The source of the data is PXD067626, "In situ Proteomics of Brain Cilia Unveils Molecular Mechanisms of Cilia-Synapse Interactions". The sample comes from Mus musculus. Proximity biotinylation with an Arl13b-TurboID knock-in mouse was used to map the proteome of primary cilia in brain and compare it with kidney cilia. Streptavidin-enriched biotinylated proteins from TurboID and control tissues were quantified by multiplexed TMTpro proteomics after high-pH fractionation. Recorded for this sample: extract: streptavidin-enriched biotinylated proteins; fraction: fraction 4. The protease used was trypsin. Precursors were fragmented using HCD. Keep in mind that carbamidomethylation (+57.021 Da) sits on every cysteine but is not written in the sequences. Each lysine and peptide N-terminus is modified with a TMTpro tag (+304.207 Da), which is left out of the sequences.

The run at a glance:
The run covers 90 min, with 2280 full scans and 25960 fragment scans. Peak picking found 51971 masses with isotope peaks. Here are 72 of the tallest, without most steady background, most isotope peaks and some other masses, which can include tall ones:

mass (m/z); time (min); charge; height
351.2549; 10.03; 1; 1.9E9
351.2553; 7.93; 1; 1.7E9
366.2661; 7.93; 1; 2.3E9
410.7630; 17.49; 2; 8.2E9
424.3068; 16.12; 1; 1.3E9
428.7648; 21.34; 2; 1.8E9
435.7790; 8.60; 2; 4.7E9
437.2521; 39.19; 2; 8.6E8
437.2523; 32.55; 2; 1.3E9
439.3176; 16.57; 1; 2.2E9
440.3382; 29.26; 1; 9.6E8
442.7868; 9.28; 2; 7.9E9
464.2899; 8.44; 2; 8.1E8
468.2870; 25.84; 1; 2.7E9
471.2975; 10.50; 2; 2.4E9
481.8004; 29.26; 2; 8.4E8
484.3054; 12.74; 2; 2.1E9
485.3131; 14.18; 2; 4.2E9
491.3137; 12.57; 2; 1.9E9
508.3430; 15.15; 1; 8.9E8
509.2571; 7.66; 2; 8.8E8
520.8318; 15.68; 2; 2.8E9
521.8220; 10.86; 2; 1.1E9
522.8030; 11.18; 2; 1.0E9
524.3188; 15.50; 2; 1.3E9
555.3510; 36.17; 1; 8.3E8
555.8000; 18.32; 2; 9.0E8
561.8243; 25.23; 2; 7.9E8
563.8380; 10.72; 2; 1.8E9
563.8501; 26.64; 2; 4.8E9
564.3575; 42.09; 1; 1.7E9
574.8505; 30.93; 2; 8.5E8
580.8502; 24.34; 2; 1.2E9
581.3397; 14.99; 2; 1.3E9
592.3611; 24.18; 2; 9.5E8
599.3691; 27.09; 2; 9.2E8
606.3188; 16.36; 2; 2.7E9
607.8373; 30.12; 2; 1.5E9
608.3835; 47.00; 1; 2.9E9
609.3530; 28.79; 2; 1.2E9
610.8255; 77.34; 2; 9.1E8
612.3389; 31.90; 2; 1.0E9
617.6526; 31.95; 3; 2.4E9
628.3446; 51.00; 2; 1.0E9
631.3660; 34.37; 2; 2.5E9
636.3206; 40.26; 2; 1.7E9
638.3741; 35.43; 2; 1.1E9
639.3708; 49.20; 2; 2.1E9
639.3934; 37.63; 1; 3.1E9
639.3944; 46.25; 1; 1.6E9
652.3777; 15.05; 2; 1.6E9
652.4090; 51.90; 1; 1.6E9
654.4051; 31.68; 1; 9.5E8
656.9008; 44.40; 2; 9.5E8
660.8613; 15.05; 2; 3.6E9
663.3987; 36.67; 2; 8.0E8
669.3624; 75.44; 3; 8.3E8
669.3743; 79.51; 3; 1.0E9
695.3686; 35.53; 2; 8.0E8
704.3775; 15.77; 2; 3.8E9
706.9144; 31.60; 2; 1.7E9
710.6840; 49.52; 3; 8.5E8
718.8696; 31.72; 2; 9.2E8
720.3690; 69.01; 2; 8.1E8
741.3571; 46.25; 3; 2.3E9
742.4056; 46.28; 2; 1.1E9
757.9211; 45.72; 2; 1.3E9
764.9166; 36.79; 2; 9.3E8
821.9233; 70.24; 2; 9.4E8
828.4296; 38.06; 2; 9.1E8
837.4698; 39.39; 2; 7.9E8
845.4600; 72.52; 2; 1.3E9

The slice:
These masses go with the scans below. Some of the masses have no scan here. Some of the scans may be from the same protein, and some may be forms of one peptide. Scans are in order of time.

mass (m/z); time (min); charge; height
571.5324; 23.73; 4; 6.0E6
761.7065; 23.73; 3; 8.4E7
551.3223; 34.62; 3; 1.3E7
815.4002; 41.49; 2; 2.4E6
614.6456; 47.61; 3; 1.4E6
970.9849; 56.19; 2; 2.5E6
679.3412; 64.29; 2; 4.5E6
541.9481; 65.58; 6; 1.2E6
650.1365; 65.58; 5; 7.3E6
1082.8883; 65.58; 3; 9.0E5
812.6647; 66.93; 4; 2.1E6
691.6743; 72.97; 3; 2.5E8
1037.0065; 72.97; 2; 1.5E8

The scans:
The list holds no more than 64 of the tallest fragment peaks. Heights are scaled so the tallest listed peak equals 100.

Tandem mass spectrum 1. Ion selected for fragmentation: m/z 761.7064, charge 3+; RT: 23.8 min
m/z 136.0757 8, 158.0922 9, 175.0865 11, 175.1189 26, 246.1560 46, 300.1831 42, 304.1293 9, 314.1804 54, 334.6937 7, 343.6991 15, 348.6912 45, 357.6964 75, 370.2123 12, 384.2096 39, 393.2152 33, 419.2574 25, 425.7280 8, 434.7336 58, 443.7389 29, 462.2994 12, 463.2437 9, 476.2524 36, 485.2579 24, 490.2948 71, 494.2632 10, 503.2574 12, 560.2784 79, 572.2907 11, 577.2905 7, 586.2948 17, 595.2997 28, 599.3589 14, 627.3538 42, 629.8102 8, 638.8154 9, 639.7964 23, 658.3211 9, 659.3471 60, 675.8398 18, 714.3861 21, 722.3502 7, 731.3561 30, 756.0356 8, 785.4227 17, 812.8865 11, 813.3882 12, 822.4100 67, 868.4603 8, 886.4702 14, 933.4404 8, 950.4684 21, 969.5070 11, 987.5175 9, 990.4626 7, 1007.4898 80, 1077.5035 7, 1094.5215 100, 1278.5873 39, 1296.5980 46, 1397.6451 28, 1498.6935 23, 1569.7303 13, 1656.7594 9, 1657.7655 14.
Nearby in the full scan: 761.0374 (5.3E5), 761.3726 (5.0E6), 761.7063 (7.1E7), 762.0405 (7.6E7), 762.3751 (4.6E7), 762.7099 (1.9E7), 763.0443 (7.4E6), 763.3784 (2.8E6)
Best hit: NAHSATTW[+15.9949]SGQYVGGAEAR (confidence 0.90)
Ions assigned: 175.1189 y1; 246.1560 y2; 503.2574 y5; 560.2784 y6; 659.3471 y7; 822.4100 y8; 950.4684 y9; 1007.4898 y10; 1094.5215 y11; 1296.5980 y12; 1397.6451 y13; 1498.6935 y14; 1569.7303 y15; 1656.7594 y16; 419.2574 b1; 490.2948 b2; 627.3538 b3; 314.1804 b3 2+; 714.3861 b4; 357.6964 b4 2+; 785.4227 b5; 393.2152 b5 2+; 886.4702 b6; 443.7389 b6 2+; 987.5175 b7; 494.2632 b7 2+; 595.2997 b8 2+; 638.8154 b9 2+; 731.3561 b11 2+; 812.8865 b12 2+; 158.0922 y1-NH3; 933.4404 y9-NH3; 990.4626 y10-NH3; 1077.5035 y11-NH3; 1278.5873 y12-H2O; 639.7964 y12-H2O 2+; 348.6912 b4-H2O 2+; 384.2096 b5-H2O 2+; 868.4603 b6-H2O; 434.7336 b6-H2O 2+; 969.5070 b7-H2O; 485.2579 b7-H2O 2+; 586.2948 b8-H2O 2+; 629.8102 b9-H2O 2+; 658.3211 b10-H2O 2+; 722.3502 b11-H2O 2+; 462.2994 a2; 599.3589 a3; 756.0356 precursor-NH3 3+; 304.1293 int. TW[+15.9949]; 136.0757 immonium Y; 813.3882 b12 2+ isotope; 1657.7655 y16 isotope

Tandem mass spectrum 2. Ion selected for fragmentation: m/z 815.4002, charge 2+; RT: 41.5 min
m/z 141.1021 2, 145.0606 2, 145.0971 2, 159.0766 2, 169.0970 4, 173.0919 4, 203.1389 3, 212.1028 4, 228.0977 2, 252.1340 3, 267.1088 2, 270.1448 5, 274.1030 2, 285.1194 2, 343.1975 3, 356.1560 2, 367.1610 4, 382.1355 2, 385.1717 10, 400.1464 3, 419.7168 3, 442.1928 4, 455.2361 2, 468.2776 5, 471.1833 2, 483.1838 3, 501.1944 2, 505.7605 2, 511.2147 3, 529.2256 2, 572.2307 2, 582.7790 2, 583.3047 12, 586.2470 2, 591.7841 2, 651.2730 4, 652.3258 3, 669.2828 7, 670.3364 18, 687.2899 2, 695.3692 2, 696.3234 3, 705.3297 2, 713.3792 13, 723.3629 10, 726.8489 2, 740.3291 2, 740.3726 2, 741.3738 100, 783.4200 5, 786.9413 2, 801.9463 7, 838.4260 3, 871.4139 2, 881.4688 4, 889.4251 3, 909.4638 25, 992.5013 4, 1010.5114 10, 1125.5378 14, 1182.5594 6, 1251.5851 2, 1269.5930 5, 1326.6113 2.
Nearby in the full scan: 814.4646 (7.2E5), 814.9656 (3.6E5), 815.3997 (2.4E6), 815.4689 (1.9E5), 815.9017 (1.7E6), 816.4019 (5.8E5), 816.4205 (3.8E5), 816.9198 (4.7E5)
Best hit: YDSAPATDGSGTAL (confidence 0.99)
Ions assigned: 203.1389 y2; 889.4251 y10; 468.2776 b1; 583.3047 b2; 670.3364 b3; 741.3738 b4; 838.4260 b5; 909.4638 b6; 1010.5114 b7; 1125.5378 b8; 1182.5594 b9; 1269.5930 b10; 1326.6113 b11; 343.1975 y4-H2O; 871.4139 y10-H2O; 652.3258 b3-H2O; 723.3629 b4-H2O; 992.5013 b7-H2O; 1251.5851 b10-H2O; 713.3792 a4; 881.4688 a6; 141.1021 int. AP-CO; 145.0606 int. GS; 145.0971 int. AT-CO; 159.0766 int. SA; 169.0970 int. AP; 173.0919 int. AT; 252.1340 int. PAT-H2O; 270.1448 int. PAT; 274.1030 int. DSA; 385.1717 int. PATD; 442.1928 int. PATDG; 529.2256 int. PATDGS

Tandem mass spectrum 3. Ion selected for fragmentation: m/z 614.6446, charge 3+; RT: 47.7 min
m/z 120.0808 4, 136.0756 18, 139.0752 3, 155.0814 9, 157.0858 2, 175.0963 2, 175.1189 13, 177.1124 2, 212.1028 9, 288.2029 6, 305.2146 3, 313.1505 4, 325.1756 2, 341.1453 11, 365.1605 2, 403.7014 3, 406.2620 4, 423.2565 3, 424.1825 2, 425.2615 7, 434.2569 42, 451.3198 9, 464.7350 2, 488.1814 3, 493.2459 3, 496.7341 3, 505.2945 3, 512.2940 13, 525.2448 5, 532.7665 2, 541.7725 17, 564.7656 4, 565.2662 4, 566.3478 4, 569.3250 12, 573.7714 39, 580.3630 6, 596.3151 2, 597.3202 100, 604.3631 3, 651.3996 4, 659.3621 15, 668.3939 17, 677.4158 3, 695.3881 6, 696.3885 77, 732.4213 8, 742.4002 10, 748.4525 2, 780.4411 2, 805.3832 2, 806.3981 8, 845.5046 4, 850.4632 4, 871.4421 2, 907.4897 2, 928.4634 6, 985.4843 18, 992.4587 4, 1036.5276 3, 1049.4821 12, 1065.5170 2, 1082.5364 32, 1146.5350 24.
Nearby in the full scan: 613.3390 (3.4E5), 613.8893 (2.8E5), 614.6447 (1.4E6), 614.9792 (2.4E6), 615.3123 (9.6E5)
Best hit: EYVPGGEM[+15.9949]FSHLR (confidence 0.99)
Ions assigned: 175.1189 y1; 288.2029 y2; 425.2615 y3; 512.2940 y4; 659.3621 y5; 806.3981 y6; 403.7014 y6 2+; 992.4587 y8; 496.7341 y8 2+; 1049.4821 y9; 525.2448 y9 2+; 1146.5350 y10; 573.7714 y10 2+; 434.2569 b1; 597.3202 b2; 696.3885 b3; 850.4632 b5; 907.4897 b6; 1036.5276 b7; 742.4002 y6-CH4SO; 871.4421 y7-CH4SO; 928.4634 y8-CH4SO; 464.7350 y8-CH4SO 2+; 985.4843 y9-CH4SO; 493.2459 y9-CH4SO 2+; 1082.5364 y10-CH4SO; 541.7725 y10-CH4SO 2+; 564.7656 y10-H2O 2+; 406.2620 a1; 569.3250 a2; 668.3939 a3; 155.0814 int. PG; 212.1028 int. PGG; 341.1453 int. PGGE; 488.1814 int. PGGEM[+15.9949]; 120.0808 immonium F; 136.0756 immonium Y; 305.2146 tag ion; 565.2662 y10-H2O 2+ isotope

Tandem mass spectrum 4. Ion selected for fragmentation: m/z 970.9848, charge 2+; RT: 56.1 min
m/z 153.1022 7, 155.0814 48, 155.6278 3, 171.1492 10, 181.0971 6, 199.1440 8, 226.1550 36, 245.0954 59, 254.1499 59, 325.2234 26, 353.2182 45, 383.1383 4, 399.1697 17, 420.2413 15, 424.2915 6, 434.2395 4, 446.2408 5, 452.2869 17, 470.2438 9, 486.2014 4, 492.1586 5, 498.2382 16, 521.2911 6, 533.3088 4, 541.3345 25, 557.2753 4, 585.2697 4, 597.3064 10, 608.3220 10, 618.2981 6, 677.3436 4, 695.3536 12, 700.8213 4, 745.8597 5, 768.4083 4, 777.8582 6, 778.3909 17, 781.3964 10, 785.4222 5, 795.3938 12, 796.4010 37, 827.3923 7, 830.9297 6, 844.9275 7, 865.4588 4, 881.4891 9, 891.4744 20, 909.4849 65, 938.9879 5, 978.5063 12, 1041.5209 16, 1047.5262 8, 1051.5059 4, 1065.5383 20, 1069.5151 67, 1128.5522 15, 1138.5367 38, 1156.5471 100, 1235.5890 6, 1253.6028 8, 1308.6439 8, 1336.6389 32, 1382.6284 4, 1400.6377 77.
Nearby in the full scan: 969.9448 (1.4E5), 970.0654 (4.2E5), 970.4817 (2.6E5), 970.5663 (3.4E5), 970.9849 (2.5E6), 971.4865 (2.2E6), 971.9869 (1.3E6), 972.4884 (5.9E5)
Best hit: DTSSTLCSPM[+15.9949]PGVVVA (confidence 0.99)
Ions assigned: 541.3345 y6; 785.4222 y8; 420.2413 b1; 521.2911 b2; 608.3220 b3; 695.3536 b4; 796.4010 b5; 909.4849 b6; 1069.5151 b7; 1156.5471 b8; 1253.6028 b9; 1400.6377 b10; 677.3436 b4-H2O; 778.3909 b5-H2O; 891.4744 b6-H2O; 1051.5059 b7-H2O; 1138.5367 b8-H2O; 1235.5890 b9-H2O; 1336.6389 b10-CH4SO; 1382.6284 b10-H2O; 768.4083 a5; 881.4891 a6; 1041.5209 a7; 1128.5522 a8; 938.9879 precursor-CH4SO 2+; 155.0814 int. PG; 171.1492 int. VV-CO; 199.1440 int. VV; 245.0954 int. PM[+15.9949]; 254.1499 int. PGV; 353.2182 int. PGVV; 399.1697 int. PM[+15.9949]PG; 452.2869 int. PGVVV; 492.1586 int. CSPM[+15.9949]; 498.2382 int. PM[+15.9949]PGV; 597.3064 int. PM[+15.9949]PGVV

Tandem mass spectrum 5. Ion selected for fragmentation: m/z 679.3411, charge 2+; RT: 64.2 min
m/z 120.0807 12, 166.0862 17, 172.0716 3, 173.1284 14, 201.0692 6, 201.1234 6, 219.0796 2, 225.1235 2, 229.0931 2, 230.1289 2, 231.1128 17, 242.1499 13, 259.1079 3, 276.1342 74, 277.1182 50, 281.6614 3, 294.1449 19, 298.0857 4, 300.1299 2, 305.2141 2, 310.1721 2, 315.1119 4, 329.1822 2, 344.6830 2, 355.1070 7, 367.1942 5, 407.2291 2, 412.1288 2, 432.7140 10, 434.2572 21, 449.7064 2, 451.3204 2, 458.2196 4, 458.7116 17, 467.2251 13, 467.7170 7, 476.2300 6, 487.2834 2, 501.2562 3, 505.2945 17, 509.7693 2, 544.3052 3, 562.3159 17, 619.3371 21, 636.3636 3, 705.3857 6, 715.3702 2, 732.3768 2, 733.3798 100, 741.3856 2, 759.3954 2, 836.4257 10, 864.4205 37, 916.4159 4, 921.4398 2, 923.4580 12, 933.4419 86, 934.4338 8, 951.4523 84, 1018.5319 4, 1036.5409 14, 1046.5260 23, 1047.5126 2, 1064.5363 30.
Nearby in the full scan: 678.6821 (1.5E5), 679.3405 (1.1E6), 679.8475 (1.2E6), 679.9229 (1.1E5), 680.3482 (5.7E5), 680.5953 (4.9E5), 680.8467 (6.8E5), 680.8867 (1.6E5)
Best hit: EAGGNMSIQF (confidence 0.99)
Ions assigned: 166.0862 y1; 294.1449 y2; 407.2291 y3; 434.2572 b1; 505.2945 b2; 562.3159 b3; 619.3371 b4; 733.3798 b5; 864.4205 b6; 951.4523 b7; 1064.5363 b8; 276.1342 y2-H2O; 277.1182 y2-NH3; 487.2834 b2-H2O; 544.3052 b3-H2O; 715.3702 b5-H2O; 933.4419 b7-H2O; 934.4338 b7-NH3; 1046.5260 b8-H2O; 1047.5126 b8-NH3; 705.3857 a5; 836.4257 a6; 923.4580 a7; 1036.5409 a8; 172.0716 int. GN; 173.1284 int. SI-CO; 201.0692 int. MS-H2O; 201.1234 int. SI; 219.0796 int. MS; 229.0931 int. GGN; 242.1499 int. IQ; 300.1299 int. AGGN; 329.1822 int. SIQ; 120.0807 immonium F; 305.2141 tag ion

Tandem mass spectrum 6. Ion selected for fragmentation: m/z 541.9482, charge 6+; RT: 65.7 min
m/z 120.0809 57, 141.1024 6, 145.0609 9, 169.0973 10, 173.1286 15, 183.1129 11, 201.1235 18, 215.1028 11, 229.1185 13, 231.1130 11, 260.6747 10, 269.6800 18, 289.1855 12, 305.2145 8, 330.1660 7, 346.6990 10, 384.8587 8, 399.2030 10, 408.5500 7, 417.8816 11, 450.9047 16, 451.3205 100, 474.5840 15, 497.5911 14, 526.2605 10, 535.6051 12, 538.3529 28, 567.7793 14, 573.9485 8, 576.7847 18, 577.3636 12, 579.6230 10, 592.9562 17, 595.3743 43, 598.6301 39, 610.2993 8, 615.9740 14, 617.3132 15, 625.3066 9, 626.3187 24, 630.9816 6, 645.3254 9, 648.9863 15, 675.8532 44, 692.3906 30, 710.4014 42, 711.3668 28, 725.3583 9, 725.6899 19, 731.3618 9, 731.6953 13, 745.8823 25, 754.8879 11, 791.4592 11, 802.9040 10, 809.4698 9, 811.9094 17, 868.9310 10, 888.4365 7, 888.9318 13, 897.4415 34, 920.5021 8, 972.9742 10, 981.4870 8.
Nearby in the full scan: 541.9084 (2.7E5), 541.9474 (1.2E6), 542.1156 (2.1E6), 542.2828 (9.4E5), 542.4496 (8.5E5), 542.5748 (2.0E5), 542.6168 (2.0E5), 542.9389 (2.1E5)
Best hit: LHDEDHTVVASNNGPAFTVEVDGSK (confidence 0.99)
Ions assigned: 451.3205 y1; 538.3529 y2; 269.6800 y2 2+; 595.3743 y3; 710.4014 y4; 809.4698 y5; 526.2605 b6 2+; 576.7847 b7 2+; 384.8587 b7 3+; 626.3187 b8 2+; 417.8816 b8 3+; 675.8532 b9 2+; 450.9047 b9 3+; 711.3668 b10 2+; 474.5840 b10 3+; 754.8879 b11 2+; 811.9094 b12 2+; 868.9310 b13 2+; 579.6230 b13 3+; 897.4415 b14 2+; 598.6301 b14 3+; 630.9816 b15 3+; 981.4870 b16 2+; 260.6747 y2-H2O 2+; 577.3636 y3-H2O; 289.1855 y3-H2O 2+; 692.3906 y4-H2O; 346.6990 y4-H2O 2+; 791.4592 y5-H2O; 920.5021 y6-H2O; 567.7793 b7-H2O 2+; 617.3132 b8-H2O 2+; 745.8823 b11-H2O 2+; 802.9040 b12-H2O 2+; 888.4365 b14-H2O 2+; 888.9318 b14-NH3 2+; 972.9742 b16-NH3 2+; 141.1024 int. PA-CO; 145.0609 int. GS; 169.0973 int. PA; 173.1286 int. TV-CO; 183.1129 int. TV-H2O; 201.1235 int. TV; 215.1028 int. VD; 229.1185 int. VE; 330.1660 int. TVE; 645.3254 int. PAFTVE; 120.0809 immonium F; 305.2145 tag ion

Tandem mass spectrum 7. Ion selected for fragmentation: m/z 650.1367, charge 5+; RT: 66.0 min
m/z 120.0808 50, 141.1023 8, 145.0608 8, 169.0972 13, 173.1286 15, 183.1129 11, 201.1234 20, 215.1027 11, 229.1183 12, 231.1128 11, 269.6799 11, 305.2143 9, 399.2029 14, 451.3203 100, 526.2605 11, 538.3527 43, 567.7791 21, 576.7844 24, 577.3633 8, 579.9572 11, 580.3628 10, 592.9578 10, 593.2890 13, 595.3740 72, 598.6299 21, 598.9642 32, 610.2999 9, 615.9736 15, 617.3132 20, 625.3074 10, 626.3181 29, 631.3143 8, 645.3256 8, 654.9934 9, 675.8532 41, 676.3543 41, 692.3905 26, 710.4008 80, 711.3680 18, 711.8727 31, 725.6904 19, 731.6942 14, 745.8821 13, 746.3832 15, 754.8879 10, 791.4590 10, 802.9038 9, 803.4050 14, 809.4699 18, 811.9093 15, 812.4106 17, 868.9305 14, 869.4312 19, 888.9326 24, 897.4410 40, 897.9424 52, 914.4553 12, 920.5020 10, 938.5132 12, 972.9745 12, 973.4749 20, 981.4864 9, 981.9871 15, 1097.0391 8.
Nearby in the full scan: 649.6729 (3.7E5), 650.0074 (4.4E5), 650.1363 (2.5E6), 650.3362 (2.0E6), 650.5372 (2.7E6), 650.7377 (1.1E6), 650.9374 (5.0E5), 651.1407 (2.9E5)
The same neutral mass as scan 6, in a different charge state and at about the same time. Recurring here: scan 6's b14 3+, b16 2+, y1, y2, y2 2+, y3, y4 and y5.
Best hit: LHDEDHTVVASNNGPAFTVEVDGSK (confidence 0.99)
Ions assigned: 451.3203 y1; 538.3527 y2; 269.6799 y2 2+; 595.3740 y3; 710.4008 y4; 809.4699 y5; 938.5132 y6; 914.4553 b5; 526.2605 b6 2+; 576.7844 b7 2+; 626.3181 b8 2+; 675.8532 b9 2+; 711.3680 b10 2+; 754.8879 b11 2+; 811.9093 b12 2+; 868.9305 b13 2+; 897.4410 b14 2+; 598.6299 b14 3+; 981.4864 b16 2+; 577.3633 y3-H2O; 692.3905 y4-H2O; 791.4590 y5-H2O; 920.5020 y6-H2O; 567.7791 b7-H2O 2+; 617.3132 b8-H2O 2+; 745.8821 b11-H2O 2+; 802.9038 b12-H2O 2+; 888.9326 b14-NH3 2+; 972.9745 b16-NH3 2+; 1097.0391 b18-NH3 2+; 141.1023 int. PA-CO; 145.0608 int. GS; 169.0972 int. PA; 173.1286 int. TV-CO; 183.1129 int. TV-H2O; 201.1234 int. TV; 215.1027 int. VD; 229.1183 int. VE; 645.3256 int. PAFTVE; 120.0808 immonium F; 305.2143 tag ion; 598.9642 b14 3+ isotope; 676.3543 b9 2+ isotope; 711.8727 b10 2+ isotope; 746.3832 b11-H2O 2+ isotope; 803.4050 b12-H2O 2+ isotope; 812.4106 b12 2+ isotope; 869.4312 b13 2+ isotope; 897.9424 b14 2+ isotope; 973.4749 b16-NH3 2+ isotope; 981.9871 b16 2+ isotope

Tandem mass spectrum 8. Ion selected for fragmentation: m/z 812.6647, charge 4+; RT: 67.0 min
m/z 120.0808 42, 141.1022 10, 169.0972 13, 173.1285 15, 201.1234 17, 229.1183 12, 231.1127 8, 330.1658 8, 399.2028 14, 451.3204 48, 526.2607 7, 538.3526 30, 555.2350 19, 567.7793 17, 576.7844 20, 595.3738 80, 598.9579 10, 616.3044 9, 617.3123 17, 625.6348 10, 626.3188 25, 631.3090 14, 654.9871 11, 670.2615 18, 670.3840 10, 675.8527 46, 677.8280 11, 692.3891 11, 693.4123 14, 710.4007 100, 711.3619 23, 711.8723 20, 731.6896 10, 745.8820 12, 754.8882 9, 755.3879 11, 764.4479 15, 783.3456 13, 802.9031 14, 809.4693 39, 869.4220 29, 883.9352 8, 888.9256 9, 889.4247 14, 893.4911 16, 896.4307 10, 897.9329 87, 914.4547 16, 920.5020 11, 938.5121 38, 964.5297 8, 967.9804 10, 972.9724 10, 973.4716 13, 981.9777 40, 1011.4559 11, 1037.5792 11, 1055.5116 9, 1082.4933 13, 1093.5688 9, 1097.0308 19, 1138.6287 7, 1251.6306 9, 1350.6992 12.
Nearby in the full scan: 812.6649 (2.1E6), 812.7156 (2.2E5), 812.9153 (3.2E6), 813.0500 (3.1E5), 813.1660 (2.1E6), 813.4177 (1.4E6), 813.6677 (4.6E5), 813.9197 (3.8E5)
Against scan 7, this peptide measures about 0.98 Da heavier. Shared peaks include scan 7's b9 2+, b11 2+, y1, y2, y3, y4, y5 and y6. Shifted by that mass, divided by the ion's charge: scan 7's b13 2+ to 869.4220, b14 2+ to 897.9329, b14 3+ to 598.9579, b16 2+ to 981.9777.
Best hit: LHDEDHTVVASNN[+0.9840]GPAFTVEVDGSK (confidence 0.85); LHDEDHTVVASN[+0.9840]NGPAFTVEVDGSK (confidence 0.15)
Ions assigned (best match): 451.3204 y1; 538.3526 y2; 595.3738 y3; 710.4007 y4; 809.4693 y5; 938.5121 y6; 1037.5792 y7; 1138.6287 y8; 670.3840 b3; 914.4547 b5; 526.2607 b6 2+; 576.7844 b7 2+; 1251.6306 b8; 626.3188 b8 2+; 1350.6992 b9; 675.8527 b9 2+; 754.8882 b11 2+; 869.4220 b13 2+; 897.9329 b14 2+; 598.9579 b14 3+; 631.3090 b15 3+; 981.9777 b16 2+; 654.9871 b16 3+; 1055.5116 b17 2+; 692.3891 y4-H2O; 920.5020 y6-H2O; 567.7793 b7-H2O 2+; 617.3123 b8-H2O 2+; 745.8820 b11-H2O 2+; 802.9031 b12-H2O 2+; 888.9256 b14-H2O 2+; 889.4247 b14-NH3 2+; 972.9724 b16-H2O 2+; 973.4716 b16-NH3 2+; 1097.0308 b18-H2O 2+; 141.1022 int. PA-CO; 169.0972 int. PA; 173.1285 int. TV-CO; 201.1234 int. TV; 229.1183 int. VE; 330.1658 int. TVE; 120.0808 immonium F; 755.3879 b11 2+ isotope

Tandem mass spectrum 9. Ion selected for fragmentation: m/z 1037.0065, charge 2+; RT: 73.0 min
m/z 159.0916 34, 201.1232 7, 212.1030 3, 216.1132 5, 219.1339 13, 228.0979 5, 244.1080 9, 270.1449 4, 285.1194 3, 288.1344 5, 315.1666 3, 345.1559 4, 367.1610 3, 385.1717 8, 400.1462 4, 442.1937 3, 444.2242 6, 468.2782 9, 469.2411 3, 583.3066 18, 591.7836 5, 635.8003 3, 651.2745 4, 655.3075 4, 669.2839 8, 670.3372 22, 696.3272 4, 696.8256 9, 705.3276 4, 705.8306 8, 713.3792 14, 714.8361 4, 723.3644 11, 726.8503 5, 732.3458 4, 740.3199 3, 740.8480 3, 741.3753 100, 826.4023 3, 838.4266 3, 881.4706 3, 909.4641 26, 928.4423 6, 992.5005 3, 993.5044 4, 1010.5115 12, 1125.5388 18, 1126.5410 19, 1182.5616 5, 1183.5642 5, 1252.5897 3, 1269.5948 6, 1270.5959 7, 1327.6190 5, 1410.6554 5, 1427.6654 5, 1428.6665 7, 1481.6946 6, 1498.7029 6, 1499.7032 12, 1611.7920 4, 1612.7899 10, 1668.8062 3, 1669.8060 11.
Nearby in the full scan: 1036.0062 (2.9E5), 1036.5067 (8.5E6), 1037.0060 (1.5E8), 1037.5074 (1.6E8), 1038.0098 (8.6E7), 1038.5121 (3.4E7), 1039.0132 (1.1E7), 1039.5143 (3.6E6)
Compared with scan 2, the neutral mass is about 443.21 Da heavier. The peaks in common include scan 2's b3, b4, b5, b6, b7, b8, b9 and b10.
Best hit: YDSAPATDGSGTALGWTV (confidence 0.99)
Ions assigned: 219.1339 y2; 468.2782 b1; 583.3066 b2; 670.3372 b3; 741.3753 b4; 838.4266 b5; 909.4641 b6; 1010.5115 b7; 1125.5388 b8; 1182.5616 b9; 1269.5948 b10; 1427.6654 b12; 1498.7029 b13; 1611.7920 b14; 1668.8062 b15; 201.1232 y2-H2O; 444.2242 y4-H2O; 723.3644 b4-H2O; 992.5005 b7-H2O; 713.3792 a4; 881.4706 a6; 216.1132 int. GW-CO; 244.1080 int. GW; 270.1449 int. PAT; 288.1344 int. WT; 345.1559 int. GWT; 385.1717 int. PATD; 442.1937 int. PATDG; 159.0916 immonium W; 993.5044 b7-H2O isotope; 1126.5410 b8 isotope; 1183.5642 b9 isotope; 1270.5959 b10 isotope; 1428.6665 b12 isotope

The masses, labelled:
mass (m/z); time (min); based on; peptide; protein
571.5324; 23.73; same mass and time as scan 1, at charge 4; NAHSATTW[+15.9949]SGQYVGGAEAR; Streptavidin (P22629) of Streptomyces avidinii, a contaminant
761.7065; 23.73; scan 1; NAHSATTW[+15.9949]SGQYVGGAEAR; Streptavidin (P22629) of Streptomyces avidinii, a contaminant
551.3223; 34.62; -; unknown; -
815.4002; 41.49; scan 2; YDSAPATDGSGTAL; Streptavidin (P22629) of Streptomyces avidinii, a contaminant
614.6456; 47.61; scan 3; EYVPGGEM[+15.9949]FSHLR; Prkacb
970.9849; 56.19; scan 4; DTSSTLCSPM[+15.9949]PGVVVA; Pcca
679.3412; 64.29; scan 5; EAGGNMSIQF; Pcca
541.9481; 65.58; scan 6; LHDEDHTVVASNNGPAFTVEVDGSK; Pcca
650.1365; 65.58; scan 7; LHDEDHTVVASNNGPAFTVEVDGSK; Pcca
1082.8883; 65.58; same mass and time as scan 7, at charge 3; LHDEDHTVVASNNGPAFTVEVDGSK; Pcca
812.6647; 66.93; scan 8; LHDEDHTVVASNN[+0.9840]GPAFTVEVDGSK (site uncertain); Pcca
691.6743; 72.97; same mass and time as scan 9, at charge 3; YDSAPATDGSGTALGWTV; Streptavidin (P22629) of Streptomyces avidinii, a contaminant
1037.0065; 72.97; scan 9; YDSAPATDGSGTALGWTV; Streptavidin (P22629) of Streptomyces avidinii, a contaminant

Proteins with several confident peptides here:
- Scans 1, 2 and 9: 3 peptides of Streptavidin (P22629, Streptomyces avidinii), a common contaminant. These scans cover residues 84-101 and 109-127 of its 183 residues.
- Scans 4, 5, 6, 7 and 8: 3 peptides of Propionyl-CoA carboxylase alpha chain, mitochondrial (Pcca, Q91ZA3). These scans cover residues 561-585, 616-625 and 653-668 of its 724 residues.